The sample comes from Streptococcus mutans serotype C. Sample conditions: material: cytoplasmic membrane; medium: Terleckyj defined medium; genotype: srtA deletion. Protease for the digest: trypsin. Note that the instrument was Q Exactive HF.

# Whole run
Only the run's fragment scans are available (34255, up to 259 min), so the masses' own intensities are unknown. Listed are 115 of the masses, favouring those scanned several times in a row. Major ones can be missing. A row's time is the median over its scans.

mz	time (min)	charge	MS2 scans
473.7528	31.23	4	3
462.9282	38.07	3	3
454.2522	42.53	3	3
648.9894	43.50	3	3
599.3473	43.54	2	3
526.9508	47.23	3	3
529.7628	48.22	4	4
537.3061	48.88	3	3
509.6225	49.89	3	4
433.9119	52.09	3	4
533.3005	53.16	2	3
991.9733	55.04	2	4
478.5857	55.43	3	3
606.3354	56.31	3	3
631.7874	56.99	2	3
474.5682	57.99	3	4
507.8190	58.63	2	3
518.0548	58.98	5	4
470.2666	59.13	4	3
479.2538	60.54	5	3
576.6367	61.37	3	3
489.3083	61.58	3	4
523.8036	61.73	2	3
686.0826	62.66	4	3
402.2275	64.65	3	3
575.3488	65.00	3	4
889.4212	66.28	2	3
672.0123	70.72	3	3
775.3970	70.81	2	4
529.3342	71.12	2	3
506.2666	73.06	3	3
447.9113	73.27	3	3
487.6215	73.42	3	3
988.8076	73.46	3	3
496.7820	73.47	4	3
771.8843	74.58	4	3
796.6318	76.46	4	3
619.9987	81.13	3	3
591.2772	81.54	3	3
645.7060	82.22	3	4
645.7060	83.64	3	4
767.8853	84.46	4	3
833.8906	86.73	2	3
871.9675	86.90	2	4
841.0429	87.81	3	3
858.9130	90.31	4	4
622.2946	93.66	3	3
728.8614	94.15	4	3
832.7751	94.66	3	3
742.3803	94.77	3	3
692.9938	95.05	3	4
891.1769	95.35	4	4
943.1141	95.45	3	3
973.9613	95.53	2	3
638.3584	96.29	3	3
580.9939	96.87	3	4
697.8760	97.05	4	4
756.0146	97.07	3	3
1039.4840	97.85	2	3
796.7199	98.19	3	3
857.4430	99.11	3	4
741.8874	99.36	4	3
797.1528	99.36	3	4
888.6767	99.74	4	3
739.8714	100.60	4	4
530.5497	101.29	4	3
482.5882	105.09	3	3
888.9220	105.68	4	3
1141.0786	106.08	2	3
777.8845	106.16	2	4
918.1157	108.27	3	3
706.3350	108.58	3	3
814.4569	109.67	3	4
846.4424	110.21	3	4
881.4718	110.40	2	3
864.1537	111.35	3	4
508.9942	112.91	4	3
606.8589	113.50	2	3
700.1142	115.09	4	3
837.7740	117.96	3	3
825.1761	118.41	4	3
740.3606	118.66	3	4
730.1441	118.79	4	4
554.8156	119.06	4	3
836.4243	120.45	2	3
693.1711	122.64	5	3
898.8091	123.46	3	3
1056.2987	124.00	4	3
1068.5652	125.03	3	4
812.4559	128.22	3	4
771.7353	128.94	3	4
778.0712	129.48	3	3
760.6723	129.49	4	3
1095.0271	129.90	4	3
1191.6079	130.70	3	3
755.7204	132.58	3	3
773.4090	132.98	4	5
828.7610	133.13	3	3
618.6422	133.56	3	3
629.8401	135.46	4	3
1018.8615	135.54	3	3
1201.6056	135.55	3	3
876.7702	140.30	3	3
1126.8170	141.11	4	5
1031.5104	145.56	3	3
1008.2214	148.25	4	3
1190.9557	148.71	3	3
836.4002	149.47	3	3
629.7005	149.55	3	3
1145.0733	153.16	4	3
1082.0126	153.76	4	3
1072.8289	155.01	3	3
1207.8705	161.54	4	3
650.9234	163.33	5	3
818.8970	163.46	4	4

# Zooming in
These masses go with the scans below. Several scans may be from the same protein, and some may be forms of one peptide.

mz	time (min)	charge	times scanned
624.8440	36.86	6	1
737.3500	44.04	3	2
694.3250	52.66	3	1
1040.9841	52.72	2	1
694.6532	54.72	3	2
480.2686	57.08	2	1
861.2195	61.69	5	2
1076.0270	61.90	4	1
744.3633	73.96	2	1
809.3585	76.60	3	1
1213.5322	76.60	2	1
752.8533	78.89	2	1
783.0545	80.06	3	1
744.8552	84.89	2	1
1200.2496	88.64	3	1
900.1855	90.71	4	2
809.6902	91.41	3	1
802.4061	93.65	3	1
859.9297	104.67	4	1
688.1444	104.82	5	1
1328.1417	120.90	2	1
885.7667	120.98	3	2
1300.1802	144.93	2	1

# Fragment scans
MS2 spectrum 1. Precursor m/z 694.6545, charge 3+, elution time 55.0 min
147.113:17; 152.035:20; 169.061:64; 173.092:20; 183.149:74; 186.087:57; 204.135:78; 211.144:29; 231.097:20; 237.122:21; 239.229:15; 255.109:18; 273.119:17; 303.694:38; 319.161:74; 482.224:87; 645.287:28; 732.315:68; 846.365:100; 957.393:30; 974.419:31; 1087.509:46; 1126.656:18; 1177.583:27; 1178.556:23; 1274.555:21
Top candidate: GQSATATYTNLQNSYYN(+0.98)GK (confidence 0.99)
Marked peaks:
147.113 y(1)
204.135 y(2)
319.161 y(3)
482.224 y(4)
645.287 y(5)
732.315 y(6)
846.365 y(7)
974.419 y(8)
1087.509 y(9)
186.087 b(2)
273.119 b(3)
957.393 y(8)-NH3
169.061 b(2)-NH3
255.109 b(3)-H2O
173.092 internal-AT

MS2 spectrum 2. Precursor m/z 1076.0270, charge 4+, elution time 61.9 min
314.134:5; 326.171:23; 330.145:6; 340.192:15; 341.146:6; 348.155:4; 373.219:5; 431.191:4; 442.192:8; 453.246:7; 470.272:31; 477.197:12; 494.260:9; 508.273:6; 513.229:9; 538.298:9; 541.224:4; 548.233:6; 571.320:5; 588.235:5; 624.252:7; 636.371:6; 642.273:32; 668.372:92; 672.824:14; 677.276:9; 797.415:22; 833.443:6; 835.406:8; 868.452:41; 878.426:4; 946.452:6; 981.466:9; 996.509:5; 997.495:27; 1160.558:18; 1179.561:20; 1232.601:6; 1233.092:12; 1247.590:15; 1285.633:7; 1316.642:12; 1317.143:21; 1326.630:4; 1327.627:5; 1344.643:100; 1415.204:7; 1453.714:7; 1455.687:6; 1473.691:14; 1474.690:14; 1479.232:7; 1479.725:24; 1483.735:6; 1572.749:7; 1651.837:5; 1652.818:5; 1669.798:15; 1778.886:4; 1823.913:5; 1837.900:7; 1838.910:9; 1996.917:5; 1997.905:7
Top candidate: TPDQAEPNKPTPPTYETEKPLEPAPVEPSYEAEPTPPTR (confidence 0.99)
Marked peaks:
373.219 y(3)
470.272 y(4)
571.320 y(5)
668.372 y(6)
797.415 y(7)
868.452 y(8)
997.495 y(9)
1160.558 y(10)
1247.590 y(11)
1344.643 y(12)
672.824 y(12) 2+
1473.691 y(13)
1572.749 y(14)
1669.798 y(15)
835.406 y(15) 2+
1837.900 y(17)
314.134 b(3)
442.192 b(4)
513.229 b(5)
642.273 b(6)
981.466 b(9)
1179.561 b(11)
1996.917 b(18)
1232.601 b(22) 2+
1316.642 b(24) 2+
1479.232 b(27) 2+
453.246 y(4)-NH3
1326.630 y(12)-H2O
1327.627 y(12)-NH3
1455.687 y(13)-H2O
326.171 internal-PVE
330.145 internal-PSY-H2O
341.146 internal-PDQ
348.155 internal-PSY
477.197 internal-EPSY
494.260 internal-PTPPT
508.273 internal-PLEPA
538.298 internal-PNKPT
541.224 internal-PDQAE
548.233 internal-PSYEA
677.276 internal-PSYEAE
1233.092 b(22) 2+ isotope
1317.143 b(24) 2+ isotope
1474.690 y(13) isotope
1479.725 b(27) 2+ isotope
1838.910 y(17) isotope
1997.905 b(18) isotope

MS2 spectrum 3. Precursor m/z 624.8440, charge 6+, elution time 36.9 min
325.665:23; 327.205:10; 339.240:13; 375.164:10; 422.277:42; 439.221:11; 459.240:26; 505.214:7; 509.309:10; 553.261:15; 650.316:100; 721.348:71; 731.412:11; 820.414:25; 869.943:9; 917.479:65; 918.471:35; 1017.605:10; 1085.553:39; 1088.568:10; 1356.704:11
Top candidate: EKPTPPVKPTAPTKPTYETEKPLKPAPVAPNYEK (confidence 0.60) or other (confidence 0.40)
Marked peaks:
439.221 y(3)
553.261 y(4)
650.316 y(5)
325.665 y(5) 2+
721.348 y(6)
820.414 y(7)
917.479 y(8)
459.240 y(8) 2+
1085.553 y(10)
731.412 b(7)-H2O
1088.568 b(20)-NH3 2+
327.205 a(3)
339.240 internal-KPL
375.164 internal-PNY
422.277 internal-PPVK

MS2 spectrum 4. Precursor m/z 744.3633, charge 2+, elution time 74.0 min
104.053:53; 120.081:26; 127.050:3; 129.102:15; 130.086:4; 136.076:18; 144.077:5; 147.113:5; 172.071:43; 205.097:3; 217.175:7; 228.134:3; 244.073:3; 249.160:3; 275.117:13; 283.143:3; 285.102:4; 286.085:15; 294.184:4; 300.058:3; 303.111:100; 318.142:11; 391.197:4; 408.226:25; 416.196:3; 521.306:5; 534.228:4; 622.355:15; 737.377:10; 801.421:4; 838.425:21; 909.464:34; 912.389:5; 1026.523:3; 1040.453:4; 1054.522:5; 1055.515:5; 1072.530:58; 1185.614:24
Top candidate: NGMIYATDTLNFK (confidence 0.99)
Marked peaks:
147.113 y(1)
294.184 y(2)
408.226 y(3)
521.306 y(4)
622.355 y(5)
737.377 y(6)
838.425 y(7)
909.464 y(8)
1072.530 y(9)
1185.614 y(10)
172.071 b(2)
303.111 b(3)
416.196 b(4)
129.102 y(1)-H2O
130.086 y(1)-NH3
391.197 y(3)-NH3
1054.522 y(9)-H2O
1055.515 y(9)-NH3
285.102 b(3)-H2O
286.085 b(3)-NH3
144.077 a(2)
275.117 a(3)
228.134 internal-LN
104.053 imm(M)
120.081 imm(F)
136.076 imm(Y)

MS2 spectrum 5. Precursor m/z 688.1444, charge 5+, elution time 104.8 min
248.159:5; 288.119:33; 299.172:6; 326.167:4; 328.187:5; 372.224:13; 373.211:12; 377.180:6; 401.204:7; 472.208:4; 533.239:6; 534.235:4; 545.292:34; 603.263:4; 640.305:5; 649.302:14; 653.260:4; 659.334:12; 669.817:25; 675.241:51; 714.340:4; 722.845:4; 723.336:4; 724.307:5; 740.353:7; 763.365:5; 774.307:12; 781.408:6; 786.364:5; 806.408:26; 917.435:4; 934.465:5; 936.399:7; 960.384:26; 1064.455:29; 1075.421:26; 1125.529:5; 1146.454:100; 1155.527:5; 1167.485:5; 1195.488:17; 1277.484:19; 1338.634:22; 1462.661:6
Top candidate: TADLPAGRDETTSFVLVDPLPSGYQFNPEATK (confidence 0.90)
Marked peaks:
248.159 y(2)
545.292 y(5)
659.334 y(6)
806.408 y(7)
934.465 y(8)
1338.634 y(12)
669.817 y(12) 2+
288.119 b(3)
401.204 b(4)
1462.661 b(14)
917.435 y(8)-NH3
649.302 b(13)-H2O 2+
722.845 b(14)-H2O 2+
723.336 b(14)-NH3 2+
373.211 a(4)
328.187 internal-LVD

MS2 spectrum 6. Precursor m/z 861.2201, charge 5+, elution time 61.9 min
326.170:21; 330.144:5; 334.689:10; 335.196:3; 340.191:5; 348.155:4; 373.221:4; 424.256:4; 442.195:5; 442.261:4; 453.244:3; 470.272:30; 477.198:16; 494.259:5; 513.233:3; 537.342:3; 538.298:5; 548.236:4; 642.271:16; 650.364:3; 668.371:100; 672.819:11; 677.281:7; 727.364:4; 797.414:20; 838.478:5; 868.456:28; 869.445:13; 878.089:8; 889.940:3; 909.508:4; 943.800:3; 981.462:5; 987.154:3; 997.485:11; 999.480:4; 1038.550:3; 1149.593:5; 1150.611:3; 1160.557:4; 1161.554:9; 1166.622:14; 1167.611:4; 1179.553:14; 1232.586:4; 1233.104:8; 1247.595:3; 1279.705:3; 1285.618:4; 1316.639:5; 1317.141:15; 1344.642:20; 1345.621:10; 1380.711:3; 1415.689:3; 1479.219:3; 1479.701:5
Top candidate: TPDQAEPNKPTPPTYETEKPLEPAPVEPSYEAEPTPPTR at M+1 (confidence 0.90)
Marked peaks:
373.221 y(3)
470.272 y(4)
668.371 y(6)
334.689 y(6) 2+
797.414 y(7)
868.456 y(8)
997.485 y(9)
1160.557 y(10)
1247.595 y(11)
1344.642 y(12)
672.819 y(12) 2+
442.195 b(4)
513.233 b(5)
642.271 b(6)
981.462 b(9)
1179.553 b(11)
1232.586 b(22) 2+
1316.639 b(24) 2+
878.089 b(24) 3+
1479.219 b(27) 2+
453.244 y(4)-NH3
650.364 y(6)-H2O
326.170 y(6)-NH3 2+
1161.554 b(11)-H2O
330.144 internal-PSY-H2O
348.155 internal-PSY
424.256 internal-KPTP
477.198 internal-EPSY
494.259 internal-PTPPT
538.298 internal-PNKPT
548.236 internal-PSYEA
677.281 internal-PSYEAE
1317.141 b(24) 2+ isotope

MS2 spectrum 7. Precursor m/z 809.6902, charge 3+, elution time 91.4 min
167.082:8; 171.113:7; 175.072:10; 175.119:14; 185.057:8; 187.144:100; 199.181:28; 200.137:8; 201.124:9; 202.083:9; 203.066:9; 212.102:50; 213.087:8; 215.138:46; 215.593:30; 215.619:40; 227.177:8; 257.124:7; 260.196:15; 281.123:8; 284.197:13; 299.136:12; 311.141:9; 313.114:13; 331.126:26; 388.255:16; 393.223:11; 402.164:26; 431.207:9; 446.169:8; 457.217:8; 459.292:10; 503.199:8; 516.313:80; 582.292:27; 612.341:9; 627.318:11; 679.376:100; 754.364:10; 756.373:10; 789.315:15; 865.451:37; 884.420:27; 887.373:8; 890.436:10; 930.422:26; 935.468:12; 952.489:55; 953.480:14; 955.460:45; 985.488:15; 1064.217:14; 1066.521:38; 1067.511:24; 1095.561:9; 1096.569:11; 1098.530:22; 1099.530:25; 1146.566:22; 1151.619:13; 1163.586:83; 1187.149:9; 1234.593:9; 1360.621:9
Top candidate: N(+0.98)SQAGSGWDSSDAPNSWYGAGAIK (confidence 0.85) or NSQ(+0.98)AGSGWDSSDAPNSWYGAGAIK (confidence 0.15)
Marked peaks, taking the likeliest candidate:
260.196 y(2)
388.255 y(4)
459.292 y(5)
516.313 y(6)
679.376 y(7)
865.451 y(8)
952.489 y(9)
1066.521 y(10)
1163.586 y(11)
582.292 y(11) 2+
203.066 b(2)
331.126 b(3)
402.164 b(4)
789.315 b(8)
935.468 y(9)-NH3
1146.566 y(11)-NH3
185.057 b(2)-H2O
313.114 b(3)-H2O
175.072 a(2)
202.083 internal-NS
212.102 internal-PN
257.124 internal-QAG
281.123 internal-PNS-H2O
299.136 internal-PNS
446.169 internal-SGWD

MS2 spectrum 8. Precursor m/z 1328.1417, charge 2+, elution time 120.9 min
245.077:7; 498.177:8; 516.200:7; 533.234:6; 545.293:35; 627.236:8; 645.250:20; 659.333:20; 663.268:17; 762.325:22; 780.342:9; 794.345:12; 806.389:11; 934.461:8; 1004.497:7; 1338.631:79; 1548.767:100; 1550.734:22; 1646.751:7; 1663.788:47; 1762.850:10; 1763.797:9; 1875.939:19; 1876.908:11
Compared with scan 5, this peptide measures about 781.42 Da lighter. Shared peaks include scan 5's y(5), y(6), y(7), y(8) and y(12).
Top candidate: DETTSFVLVDPLPSGYQFNPEATK (confidence 0.90)
Marked peaks:
545.293 y(5)
659.333 y(6)
806.389 y(7)
934.461 y(8)
1338.631 y(12)
1548.767 y(14)
1663.788 y(15)
1762.850 y(16)
1875.939 y(17)
245.077 b(2)
780.342 b(7)
1646.751 y(15)-NH3
516.200 b(5)-H2O
663.268 b(6)-H2O
762.325 b(7)-H2O
533.234 internal-PSGYQ

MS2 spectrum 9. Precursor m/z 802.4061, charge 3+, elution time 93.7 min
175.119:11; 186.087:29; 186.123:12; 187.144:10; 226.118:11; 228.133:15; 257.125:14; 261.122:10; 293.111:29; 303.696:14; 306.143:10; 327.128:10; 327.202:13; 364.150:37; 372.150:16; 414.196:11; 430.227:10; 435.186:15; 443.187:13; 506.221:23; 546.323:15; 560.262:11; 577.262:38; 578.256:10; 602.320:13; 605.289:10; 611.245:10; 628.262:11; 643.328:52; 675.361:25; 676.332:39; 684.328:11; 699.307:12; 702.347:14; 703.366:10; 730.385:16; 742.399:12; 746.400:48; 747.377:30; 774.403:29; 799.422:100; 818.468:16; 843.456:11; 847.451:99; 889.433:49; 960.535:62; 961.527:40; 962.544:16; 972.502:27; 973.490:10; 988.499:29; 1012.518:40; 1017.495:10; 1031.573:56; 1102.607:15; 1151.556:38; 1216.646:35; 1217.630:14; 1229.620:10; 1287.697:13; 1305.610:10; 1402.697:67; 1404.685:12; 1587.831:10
Top candidate: AAYEAAVAANDAANAALTAENTAIK (confidence 0.95)
Marked peaks:
546.323 y(5)
675.361 y(6)
746.400 y(7)
847.451 y(8)
960.535 y(9)
1031.573 y(10)
1102.607 y(11)
1216.646 y(12)
1287.697 y(13)
306.143 b(3)
435.186 b(4)
506.221 b(5)
577.262 b(6)
676.332 b(7)
747.377 b(8)
257.125 internal-AAN
364.150 internal-AYE
372.150 internal-AAND
Another precursor seems to contribute: VGVAINQGSFANAYNVGVGPQWR, charge 3, m/z 802.07; its peaks: y(1) 175.119, b(4) 327.202, y(5) 643.328, y(6) 742.399, y(7) 799.422, b(13) 1229.620

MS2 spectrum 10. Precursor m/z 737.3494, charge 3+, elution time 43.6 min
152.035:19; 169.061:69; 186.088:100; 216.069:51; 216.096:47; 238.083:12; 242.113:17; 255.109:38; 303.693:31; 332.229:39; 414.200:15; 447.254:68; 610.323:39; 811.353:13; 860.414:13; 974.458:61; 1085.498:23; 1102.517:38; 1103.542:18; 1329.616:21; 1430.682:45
Compared with scan 1, this peptide measures about 128.08 Da heavier. Recurring here: that scan's b(2). Moved by the same mass: that scan's y(3) to 447.254 (y(4) here), y(4) to 610.323 (y(5) here), y(6) to 860.414 (y(7) here), y(7) to 974.458 (y(8) here), y(8) to 1102.517 (y(9) here).
Top candidate: GQSATATYTNLQNSYYN(+0.98)GKK (confidence 0.90)
Marked peaks:
332.229 y(3)
447.254 y(4)
610.323 y(5)
860.414 y(7)
974.458 y(8)
1102.517 y(9)
1430.682 y(12)
186.088 b(2)
1085.498 y(9)-NH3
169.061 b(2)-NH3
255.109 b(3)-H2O
216.096 internal-QS

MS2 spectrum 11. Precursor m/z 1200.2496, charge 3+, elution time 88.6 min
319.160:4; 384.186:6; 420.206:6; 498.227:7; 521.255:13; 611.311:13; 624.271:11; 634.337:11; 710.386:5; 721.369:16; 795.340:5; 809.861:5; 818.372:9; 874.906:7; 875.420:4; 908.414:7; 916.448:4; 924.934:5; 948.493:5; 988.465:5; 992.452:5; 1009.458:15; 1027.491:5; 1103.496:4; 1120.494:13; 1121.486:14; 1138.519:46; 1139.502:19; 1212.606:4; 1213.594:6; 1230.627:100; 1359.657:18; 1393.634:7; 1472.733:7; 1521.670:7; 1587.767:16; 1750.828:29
Top candidate: HKNEDGNLTEPSAQNLVYDLEPNANLSLTTDGK at M+1 (confidence 0.98)
Marked peaks:
319.160 y(3)
420.206 y(4)
521.255 y(5)
634.337 y(6)
721.369 y(7)
948.493 y(9)
1230.627 y(12)
1359.657 y(13)
1472.733 y(14)
1587.767 y(15)
1750.828 y(16)
624.271 b(5)
795.340 b(7)
908.414 b(8)
1009.458 b(9)
1138.519 b(10)
1393.634 b(13)
1521.670 b(14)
818.372 b(15) 2+
874.906 b(16) 2+
1212.606 y(12)-H2O
1213.594 y(12)-NH3
916.448 y(17)-H2O 2+
992.452 b(9)-NH3
1120.494 b(10)-H2O
1121.486 b(10)-NH3
809.861 b(15)-NH3 2+
384.186 internal-PSAQ
498.227 internal-PSAQN
611.311 internal-PSAQNL

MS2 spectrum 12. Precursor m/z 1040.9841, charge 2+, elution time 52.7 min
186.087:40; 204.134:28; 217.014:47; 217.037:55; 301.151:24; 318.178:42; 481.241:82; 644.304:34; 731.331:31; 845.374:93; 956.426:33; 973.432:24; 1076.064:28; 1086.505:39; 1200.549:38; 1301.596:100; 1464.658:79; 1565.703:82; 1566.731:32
Against scan 1, this peptide measures about 0.99 Da lighter. Shared peaks include that scan's b(2) and y(2). Moved by the same mass: that scan's y(3) to 318.178, y(4) to 481.241, y(5) to 644.304, y(6) to 731.331, y(7) to 845.374.
Top candidate: GQSATATYTNLQNSYYNGK (confidence 0.99)
Marked peaks:
204.134 y(2)
318.178 y(3)
481.241 y(4)
644.304 y(5)
731.331 y(6)
845.374 y(7)
973.432 y(8)
1086.505 y(9)
1200.549 y(10)
1301.596 y(11)
1464.658 y(12)
1565.703 y(13)
186.087 b(2)
301.151 y(3)-NH3
956.426 y(8)-NH3

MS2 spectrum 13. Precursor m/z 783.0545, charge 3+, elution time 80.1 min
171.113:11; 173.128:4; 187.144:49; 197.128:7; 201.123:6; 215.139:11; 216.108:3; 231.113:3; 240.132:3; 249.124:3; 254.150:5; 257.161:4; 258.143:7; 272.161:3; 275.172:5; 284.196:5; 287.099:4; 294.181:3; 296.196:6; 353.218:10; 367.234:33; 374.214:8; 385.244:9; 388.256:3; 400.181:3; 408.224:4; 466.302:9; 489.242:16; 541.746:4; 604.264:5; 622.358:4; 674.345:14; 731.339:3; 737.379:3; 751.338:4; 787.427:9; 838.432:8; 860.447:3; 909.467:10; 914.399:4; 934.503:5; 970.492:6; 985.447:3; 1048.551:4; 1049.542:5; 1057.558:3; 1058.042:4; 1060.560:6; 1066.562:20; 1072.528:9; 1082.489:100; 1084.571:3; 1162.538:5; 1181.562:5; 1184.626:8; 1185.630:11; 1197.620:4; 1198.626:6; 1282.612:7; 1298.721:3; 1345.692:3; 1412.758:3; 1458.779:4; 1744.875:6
Compared with scan 4, this peptide measures about 859.43 Da heavier. Shared peaks include that scan's y(2), y(3), y(5), y(6), y(7), y(8) and y(9). Moved by the same mass: that scan's b(3) to 1162.538 (b(12) here).
Top candidate: ISGSSIGEKN(+0.98)GMIYATDTLNFK (confidence 0.70) or other (confidence 0.30)
Marked peaks:
294.181 y(2)
408.224 y(3)
622.358 y(5)
737.379 y(6)
838.432 y(7)
909.467 y(8)
1072.528 y(9)
201.123 b(2)
258.143 b(3)
1162.538 b(12)
240.132 b(3)-H2O
173.128 a(2)

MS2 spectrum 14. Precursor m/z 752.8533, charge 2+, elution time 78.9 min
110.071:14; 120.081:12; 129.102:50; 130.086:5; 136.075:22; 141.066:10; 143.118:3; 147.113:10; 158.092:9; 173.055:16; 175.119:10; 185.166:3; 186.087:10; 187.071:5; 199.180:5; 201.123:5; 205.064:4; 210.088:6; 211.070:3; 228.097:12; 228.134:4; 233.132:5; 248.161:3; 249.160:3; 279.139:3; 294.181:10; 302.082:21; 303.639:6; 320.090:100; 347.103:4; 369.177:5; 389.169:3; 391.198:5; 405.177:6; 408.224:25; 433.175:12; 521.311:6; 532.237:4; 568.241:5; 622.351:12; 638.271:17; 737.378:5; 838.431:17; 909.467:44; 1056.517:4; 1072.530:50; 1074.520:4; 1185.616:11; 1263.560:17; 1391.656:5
Relative to scan 4, the neutral mass is about 16.98 Da heavier. Recurring here: scan 4's y(3), y(4), y(5), y(6), y(7), y(8), y(9) and y(10). Moved by the same mass: that scan's b(3) to 320.090, b(4) to 433.175.
Top candidate: N(+0.98)GM(+15.99)IYATDTLNFK (confidence 0.98)
Marked peaks:
147.113 y(1)
294.181 y(2)
408.224 y(3)
521.311 y(4)
622.351 y(5)
737.378 y(6)
838.431 y(7)
909.467 y(8)
1072.530 y(9)
1185.616 y(10)
173.055 b(2)
320.090 b(3)
433.175 b(4)
129.102 y(1)-H2O
130.086 y(1)-NH3
391.198 y(3)-NH3
302.082 b(3)-H2O
369.177 b(4)-CH4SO
532.237 b(5)-CH4SO
405.177 a(4)
205.064 internal-GM(+15.99)
228.134 internal-LN
389.169 internal-ATDT
120.081 imm(F)
136.075 imm(Y)

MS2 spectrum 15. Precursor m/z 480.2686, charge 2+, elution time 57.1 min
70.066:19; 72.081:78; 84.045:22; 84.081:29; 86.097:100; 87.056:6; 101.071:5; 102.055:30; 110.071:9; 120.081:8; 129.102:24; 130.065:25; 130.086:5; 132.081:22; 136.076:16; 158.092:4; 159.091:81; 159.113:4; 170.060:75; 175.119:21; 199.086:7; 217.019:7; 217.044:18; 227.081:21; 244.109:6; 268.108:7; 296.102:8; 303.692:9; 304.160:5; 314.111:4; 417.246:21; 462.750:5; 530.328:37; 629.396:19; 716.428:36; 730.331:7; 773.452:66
Top candidate: WGSVLLER (confidence 0.99)
Marked peaks:
175.119 y(1)
304.160 y(2)
417.246 y(3)
530.328 y(4)
629.396 y(5)
716.428 y(6)
773.452 y(7)
244.109 b(2)
158.092 y(1)-NH3
72.081 imm(V)
84.045 imm(E-H2O)
86.097 imm(L/I)
102.055 imm(E)
159.091 imm(W)

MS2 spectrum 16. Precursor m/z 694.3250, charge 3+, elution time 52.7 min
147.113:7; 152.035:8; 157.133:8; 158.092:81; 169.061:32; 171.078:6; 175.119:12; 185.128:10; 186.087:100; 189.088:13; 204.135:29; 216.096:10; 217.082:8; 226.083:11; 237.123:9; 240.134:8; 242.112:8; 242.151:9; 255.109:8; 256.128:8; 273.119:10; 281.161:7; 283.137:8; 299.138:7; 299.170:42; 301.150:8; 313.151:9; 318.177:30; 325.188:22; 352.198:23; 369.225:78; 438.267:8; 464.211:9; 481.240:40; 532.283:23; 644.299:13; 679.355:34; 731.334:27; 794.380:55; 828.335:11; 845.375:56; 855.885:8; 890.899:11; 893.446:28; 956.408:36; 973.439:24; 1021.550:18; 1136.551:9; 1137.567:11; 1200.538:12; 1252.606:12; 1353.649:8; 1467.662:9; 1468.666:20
Same neutral mass as scan 12, at another charge and at about the same time. Recurring here: scan 12's b(2), y(2), y(3), y(4), y(5), y(6), y(7) and y(8).
Top candidate: GQSATATYTNLQNSYYNGK (confidence 0.99)
Marked peaks:
147.113 y(1)
204.135 y(2)
318.177 y(3)
481.240 y(4)
644.299 y(5)
731.334 y(6)
845.375 y(7)
973.439 y(8)
186.087 b(2)
273.119 b(3)
301.150 y(3)-NH3
464.211 y(4)-NH3
956.408 y(8)-NH3
169.061 b(2)-NH3
255.109 b(3)-H2O
158.092 a(2)
216.096 internal-QS
242.151 internal-LQ
Another precursor seems to contribute: NAIANQDTDDKVDFYPPR, charge 3, m/z 693.66; its peaks: y(1) 175.119, b(3) 299.170, y(3) 369.225, y(5) 679.355, y(6) 794.380, y(7) 893.446, y(8) 1021.550

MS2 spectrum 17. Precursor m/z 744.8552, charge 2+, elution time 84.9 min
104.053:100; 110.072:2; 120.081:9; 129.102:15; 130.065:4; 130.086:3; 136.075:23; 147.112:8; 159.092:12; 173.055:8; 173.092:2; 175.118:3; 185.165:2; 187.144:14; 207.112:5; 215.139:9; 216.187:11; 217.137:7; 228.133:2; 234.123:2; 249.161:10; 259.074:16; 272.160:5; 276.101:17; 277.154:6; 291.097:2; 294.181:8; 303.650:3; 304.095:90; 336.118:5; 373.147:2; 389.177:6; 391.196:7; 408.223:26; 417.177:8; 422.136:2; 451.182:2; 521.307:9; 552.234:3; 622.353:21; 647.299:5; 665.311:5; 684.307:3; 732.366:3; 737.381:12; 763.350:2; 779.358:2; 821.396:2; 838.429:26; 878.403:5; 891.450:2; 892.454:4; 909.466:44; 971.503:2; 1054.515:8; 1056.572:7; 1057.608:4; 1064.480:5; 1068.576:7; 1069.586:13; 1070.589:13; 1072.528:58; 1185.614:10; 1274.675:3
Against scan 4, the neutral mass is about 0.98 Da heavier. The peaks in common include scan 4's y(3), y(4), y(5), y(6), y(7), y(8), y(9) and y(10). Moved by the same mass: that scan's b(2) to 173.055, b(3) to 304.095, b(4) to 417.177.
Top candidate: N(+0.98)GMIYATDTLNFK (confidence 0.98)
Marked peaks:
147.112 y(1)
294.181 y(2)
408.223 y(3)
521.307 y(4)
622.353 y(5)
737.381 y(6)
838.429 y(7)
909.466 y(8)
1072.528 y(9)
1185.614 y(10)
173.055 b(2)
304.095 b(3)
417.177 b(4)
129.102 y(1)-H2O
130.086 y(1)-NH3
277.154 y(2)-NH3
391.196 y(3)-NH3
821.396 y(7)-NH3
891.450 y(8)-H2O
1054.515 y(9)-H2O
276.101 a(3)
173.092 internal-AT
187.144 internal-TL-CO
215.139 internal-TL
228.133 internal-LN
451.182 internal-YATD
104.053 imm(M)
120.081 imm(F)
136.075 imm(Y)

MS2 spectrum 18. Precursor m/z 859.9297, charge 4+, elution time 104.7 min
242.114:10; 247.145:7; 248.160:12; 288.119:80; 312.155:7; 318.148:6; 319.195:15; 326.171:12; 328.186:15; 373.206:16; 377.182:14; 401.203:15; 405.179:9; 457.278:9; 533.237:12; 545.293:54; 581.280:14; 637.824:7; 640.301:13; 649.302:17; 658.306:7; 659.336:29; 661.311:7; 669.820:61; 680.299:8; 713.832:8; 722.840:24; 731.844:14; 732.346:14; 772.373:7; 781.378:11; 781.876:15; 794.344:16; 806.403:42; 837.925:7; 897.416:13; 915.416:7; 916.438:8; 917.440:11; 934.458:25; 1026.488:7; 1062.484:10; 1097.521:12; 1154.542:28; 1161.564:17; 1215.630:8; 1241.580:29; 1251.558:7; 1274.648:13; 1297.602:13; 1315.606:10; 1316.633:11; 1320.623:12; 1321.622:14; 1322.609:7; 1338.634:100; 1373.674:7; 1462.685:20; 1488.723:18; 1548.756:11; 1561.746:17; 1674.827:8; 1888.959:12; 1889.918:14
Same neutral mass as scan 5, in a different charge state and at about the same time. Recurring here: that scan's b(14), y(2), y(5), y(6), y(7), y(8), y(12) and y(12) 2+.
Top candidate: TADLPAGRDETTSFVLVDPLPSGYQFNPEATK (confidence 0.99)
Marked peaks:
248.160 y(2)
319.195 y(3)
545.293 y(5)
659.336 y(6)
806.403 y(7)
934.458 y(8)
1097.521 y(9)
1154.542 y(10)
1241.580 y(11)
1338.634 y(12)
669.820 y(12) 2+
1548.756 y(14)
288.119 b(3)
401.203 b(4)
1026.488 b(10)
1315.606 b(13)
658.306 b(13) 2+
1462.685 b(14)
731.844 b(14) 2+
1561.746 b(15)
781.378 b(15) 2+
1674.827 b(16)
837.925 b(16) 2+
916.438 y(8)-H2O
917.440 y(8)-NH3
1320.623 y(12)-H2O
1321.622 y(12)-NH3
661.311 y(12)-NH3 2+
1297.602 b(13)-H2O
649.302 b(13)-H2O 2+
722.840 b(14)-H2O 2+
772.373 b(15)-H2O 2+
1161.564 b(23)-H2O 2+
373.206 a(4)
242.114 internal-PSG
247.145 internal-FV
312.155 internal-VDP
326.171 internal-DLP
328.186 internal-LVD
405.179 internal-PSGY
533.237 internal-PSGYQ
680.299 internal-PSGYQF
732.346 b(14) 2+ isotope
781.876 b(15) 2+ isotope

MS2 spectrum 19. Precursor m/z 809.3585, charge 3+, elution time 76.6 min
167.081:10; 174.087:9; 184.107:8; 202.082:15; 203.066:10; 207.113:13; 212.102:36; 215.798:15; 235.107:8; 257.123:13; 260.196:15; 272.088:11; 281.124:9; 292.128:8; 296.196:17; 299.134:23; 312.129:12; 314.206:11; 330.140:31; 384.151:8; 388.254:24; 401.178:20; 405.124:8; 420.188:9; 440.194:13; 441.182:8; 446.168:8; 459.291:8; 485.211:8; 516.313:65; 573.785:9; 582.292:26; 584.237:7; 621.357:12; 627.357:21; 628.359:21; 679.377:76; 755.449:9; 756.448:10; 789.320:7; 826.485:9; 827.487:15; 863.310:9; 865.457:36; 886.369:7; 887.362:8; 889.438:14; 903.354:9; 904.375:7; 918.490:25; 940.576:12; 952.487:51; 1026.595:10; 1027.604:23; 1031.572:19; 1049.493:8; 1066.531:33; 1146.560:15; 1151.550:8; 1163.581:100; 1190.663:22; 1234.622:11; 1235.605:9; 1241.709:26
Compared with scan 7, this peptide measures about 1.00 Da lighter. The peaks in common include scan 7's y(5), y(6), y(7), y(8), y(9), y(10), y(11) and y(11) 2+. Moved by the same mass: that scan's b(3) to 330.140, b(4) to 401.178.
Top candidate: NSQAGSGWDSSDAPNSWYGAGAIK (confidence 0.99)
Marked peaks:
260.196 y(2)
388.254 y(4)
459.291 y(5)
516.313 y(6)
679.377 y(7)
865.457 y(8)
952.487 y(9)
1066.531 y(10)
1163.581 y(11)
582.292 y(11) 2+
1234.622 y(12)
202.082 b(2)
330.140 b(3)
401.178 b(4)
903.354 b(9)
314.206 y(3)-NH3
1049.493 y(10)-NH3
1146.560 y(11)-NH3
573.785 y(11)-NH3 2+
312.129 b(3)-H2O
384.151 b(4)-NH3
584.237 b(7)-H2O
174.087 a(2)
184.107 internal-PN-CO
203.066 internal-DS
212.102 internal-PN
257.123 internal-QAG
281.124 internal-PNS-H2O
292.128 internal-YGA
299.134 internal-PNS
405.124 internal-DSSD
446.168 internal-SGWD
485.211 internal-PNSW

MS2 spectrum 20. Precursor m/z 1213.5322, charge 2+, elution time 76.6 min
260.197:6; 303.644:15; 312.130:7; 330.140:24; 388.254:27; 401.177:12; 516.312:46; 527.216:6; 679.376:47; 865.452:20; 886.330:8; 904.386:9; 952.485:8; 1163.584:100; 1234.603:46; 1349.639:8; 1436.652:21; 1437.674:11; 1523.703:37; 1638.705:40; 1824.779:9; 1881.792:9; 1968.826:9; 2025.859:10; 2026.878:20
The same neutral mass as scan 19, in a different charge state and at about the same time. The peaks in common include scan 19's y(2), y(4), y(6), y(7), y(8), y(9), y(11) and y(12).
Top candidate: NSQAGSGWDSSDAPNSWYGAGAIK (confidence 0.99)
Marked peaks:
260.197 y(2)
388.254 y(4)
516.312 y(6)
679.376 y(7)
865.452 y(8)
952.485 y(9)
1163.584 y(11)
1234.603 y(12)
1349.639 y(13)
1523.703 y(15)
2025.859 y(20)
330.140 b(3)
401.177 b(4)
904.386 y(17)-NH3 2+
312.130 b(3)-H2O
527.216 b(6)-H2O
886.330 b(9)-NH3
2026.878 y(20) isotope

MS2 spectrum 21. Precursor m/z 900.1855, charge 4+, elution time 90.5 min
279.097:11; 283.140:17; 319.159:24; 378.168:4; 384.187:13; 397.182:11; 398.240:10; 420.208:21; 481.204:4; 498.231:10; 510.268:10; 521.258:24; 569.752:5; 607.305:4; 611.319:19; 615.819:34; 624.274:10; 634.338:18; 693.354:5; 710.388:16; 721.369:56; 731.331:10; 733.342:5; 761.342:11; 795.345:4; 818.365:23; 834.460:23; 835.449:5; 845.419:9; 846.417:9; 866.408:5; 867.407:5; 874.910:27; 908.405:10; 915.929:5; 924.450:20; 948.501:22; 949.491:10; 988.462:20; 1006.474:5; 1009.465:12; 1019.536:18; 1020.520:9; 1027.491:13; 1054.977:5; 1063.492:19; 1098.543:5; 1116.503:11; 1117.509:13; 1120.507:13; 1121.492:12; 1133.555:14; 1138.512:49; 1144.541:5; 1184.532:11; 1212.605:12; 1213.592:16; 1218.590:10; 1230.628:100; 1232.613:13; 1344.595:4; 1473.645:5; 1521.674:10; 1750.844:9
Top candidate: HKNEDGNLTEPSAQNLVYDLEPNANLSLTTDGK (confidence 0.99)
Marked peaks:
319.159 y(3)
420.208 y(4)
521.258 y(5)
634.338 y(6)
721.369 y(7)
834.460 y(8)
948.501 y(9)
1019.536 y(10)
510.268 y(10) 2+
1230.628 y(12)
615.819 y(12) 2+
1750.844 y(16)
624.274 b(5)
795.345 b(7)
908.405 b(8)
1009.465 b(9)
1138.512 b(10)
569.752 b(10) 2+
1521.674 b(14)
761.342 b(14) 2+
818.365 b(15) 2+
874.910 b(16) 2+
924.450 b(17) 2+
1063.492 b(19) 2+
1212.605 y(12)-H2O
1213.592 y(12)-NH3
607.305 y(12)-NH3 2+
867.407 y(16)-NH3 2+
1120.507 b(10)-H2O
1121.492 b(10)-NH3
866.408 b(16)-NH3 2+
915.929 b(17)-NH3 2+
1054.977 b(19)-NH3 2+
279.097 internal-YD
283.140 internal-PNA
384.187 internal-PSAQ
397.182 internal-PNAN
498.231 internal-PSAQN

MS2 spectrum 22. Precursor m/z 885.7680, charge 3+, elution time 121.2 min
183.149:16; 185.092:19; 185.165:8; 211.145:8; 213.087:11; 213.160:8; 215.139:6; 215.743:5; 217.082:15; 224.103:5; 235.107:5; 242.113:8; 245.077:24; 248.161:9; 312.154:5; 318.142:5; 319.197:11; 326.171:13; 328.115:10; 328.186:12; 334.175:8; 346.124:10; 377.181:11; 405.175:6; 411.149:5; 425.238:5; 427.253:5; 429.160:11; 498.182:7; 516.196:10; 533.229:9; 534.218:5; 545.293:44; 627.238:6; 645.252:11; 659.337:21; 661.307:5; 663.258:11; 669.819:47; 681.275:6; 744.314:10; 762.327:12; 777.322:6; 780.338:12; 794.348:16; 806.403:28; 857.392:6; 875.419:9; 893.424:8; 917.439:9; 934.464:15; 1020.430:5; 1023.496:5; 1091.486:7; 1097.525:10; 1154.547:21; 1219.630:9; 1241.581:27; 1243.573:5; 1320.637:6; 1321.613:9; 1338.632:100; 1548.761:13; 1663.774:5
Same neutral mass as scan 8, at another charge and at about the same time. Recurring here: that scan's b(2), b(7), y(5), y(6), y(7), y(8), y(12) and y(14).
Top candidate: DETTSFVLVDPLPSGYQFNPEATK (confidence 0.99)
Marked peaks:
248.161 y(2)
319.197 y(3)
545.293 y(5)
659.337 y(6)
806.403 y(7)
934.464 y(8)
1097.525 y(9)
1154.547 y(10)
1241.581 y(11)
1338.632 y(12)
669.819 y(12) 2+
1548.761 y(14)
245.077 b(2)
346.124 b(3)
681.275 b(6)
780.338 b(7)
893.424 b(8)
917.439 y(8)-NH3
1321.613 y(12)-NH3
661.307 y(12)-NH3 2+
328.115 b(3)-H2O
429.160 b(4)-H2O
516.196 b(5)-H2O
663.258 b(6)-H2O
762.327 b(7)-H2O
875.419 b(8)-H2O
217.082 a(2)
183.149 internal-PL-CO
185.092 internal-PS
185.165 internal-VL-CO
211.145 internal-PL
213.087 internal-DP
213.160 internal-VL
224.103 internal-PSG-H2O
235.107 internal-SF
242.113 internal-PSG
312.154 internal-VDP
326.171 internal-DPL
328.186 internal-LVD
334.175 internal-SFV
405.175 internal-PSGY
425.238 internal-LVDP
427.253 internal-VLVD

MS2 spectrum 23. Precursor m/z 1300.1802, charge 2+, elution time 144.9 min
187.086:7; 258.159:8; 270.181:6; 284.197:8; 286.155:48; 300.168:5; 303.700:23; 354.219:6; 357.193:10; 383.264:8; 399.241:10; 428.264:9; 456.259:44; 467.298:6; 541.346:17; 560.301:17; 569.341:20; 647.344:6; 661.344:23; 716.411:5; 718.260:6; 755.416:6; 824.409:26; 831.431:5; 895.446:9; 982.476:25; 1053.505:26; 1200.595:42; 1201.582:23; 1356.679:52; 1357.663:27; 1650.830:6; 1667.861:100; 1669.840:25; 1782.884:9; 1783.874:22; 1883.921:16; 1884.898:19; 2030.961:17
Top candidate: VWLGIFTDPTLGVFASAYTGQVEK (confidence 0.99)
Marked peaks:
560.301 y(5)
661.344 y(6)
824.409 y(7)
895.446 y(8)
982.476 y(9)
1053.505 y(10)
1200.595 y(11)
1356.679 y(13)
1667.861 y(16)
1782.884 y(17)
1883.921 y(18)
2030.961 y(19)
286.155 b(2)
399.241 b(3)
456.259 b(4)
569.341 b(5)
716.411 b(6)
1650.830 y(16)-NH3
258.159 a(2)
428.264 a(4)
541.346 a(5)
270.181 internal-LGV
284.197 internal-LGI
300.168 internal-WL
357.193 internal-WLG

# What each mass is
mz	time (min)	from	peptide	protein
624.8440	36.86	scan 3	EKPTPPVKPTAPTKPTYETEKPLKPAPVAPNYEK (uncertain)	pac (or a close relative), if the peptide is right
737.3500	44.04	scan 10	GQSATATYTNLQNSYYN(+0.98)GKK	pac (or a close relative)
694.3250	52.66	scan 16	GQSATATYTNLQNSYYNGK	pac (or a close relative)
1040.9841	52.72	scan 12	GQSATATYTNLQNSYYNGK	pac (or a close relative)
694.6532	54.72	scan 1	GQSATATYTNLQNSYYN(+0.98)GK	pac (or a close relative)
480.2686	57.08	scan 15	WGSVLLER	pac (or a close relative)
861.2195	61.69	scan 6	TPDQAEPNKPTPPTYETEKPLEPAPVEPSYEAEPTPPTR at M+1	pac (or a close relative)
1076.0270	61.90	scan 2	TPDQAEPNKPTPPTYETEKPLEPAPVEPSYEAEPTPPTR	pac (or a close relative)
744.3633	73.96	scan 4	NGMIYATDTLNFK	pac
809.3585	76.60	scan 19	NSQAGSGWDSSDAPNSWYGAGAIK	pac
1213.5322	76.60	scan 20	NSQAGSGWDSSDAPNSWYGAGAIK	pac
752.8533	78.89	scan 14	N(+0.98)GM(+15.99)IYATDTLNFK	pac
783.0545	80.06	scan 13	ISGSSIGEKN(+0.98)GMIYATDTLNFK (uncertain)	pac, if the peptide is right
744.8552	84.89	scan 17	N(+0.98)GMIYATDTLNFK	pac
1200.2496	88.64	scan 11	HKNEDGNLTEPSAQNLVYDLEPNANLSLTTDGK at M+1	pac (or a close relative)
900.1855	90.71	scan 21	HKNEDGNLTEPSAQNLVYDLEPNANLSLTTDGK	pac (or a close relative)
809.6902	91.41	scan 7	N(+0.98)SQAGSGWDSSDAPNSWYGAGAIK (site uncertain)	pac
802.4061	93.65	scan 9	AAYEAAVAANDAANAALTAENTAIK	pac (or a close relative)
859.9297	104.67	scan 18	TADLPAGRDETTSFVLVDPLPSGYQFNPEATK	pac (or a close relative)
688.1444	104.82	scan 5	TADLPAGRDETTSFVLVDPLPSGYQFNPEATK	pac (or a close relative)
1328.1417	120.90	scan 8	DETTSFVLVDPLPSGYQFNPEATK	pac (or a close relative)
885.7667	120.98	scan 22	DETTSFVLVDPLPSGYQFNPEATK	pac (or a close relative)
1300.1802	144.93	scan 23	VWLGIFTDPTLGVFASAYTGQVEK	pac (or a close relative)

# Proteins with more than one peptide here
- Scans 1, 2, 4, 5, 6, 7, 8, 9, 10, 11, 12, 14, 15, 16, 17, 18, 19, 20, 21, 22 and 23: 11 peptides of Major cell-surface adhesin PAc (pac, P11657). These scans cover residues 414-438, 493-525, 594-621, 642-665, 726-738, 751-774, 874-912 and 1032-1063 of its 1565 residues. 9 of the peptides could also come from a close relative. Scans 3 and 13 may belong here too.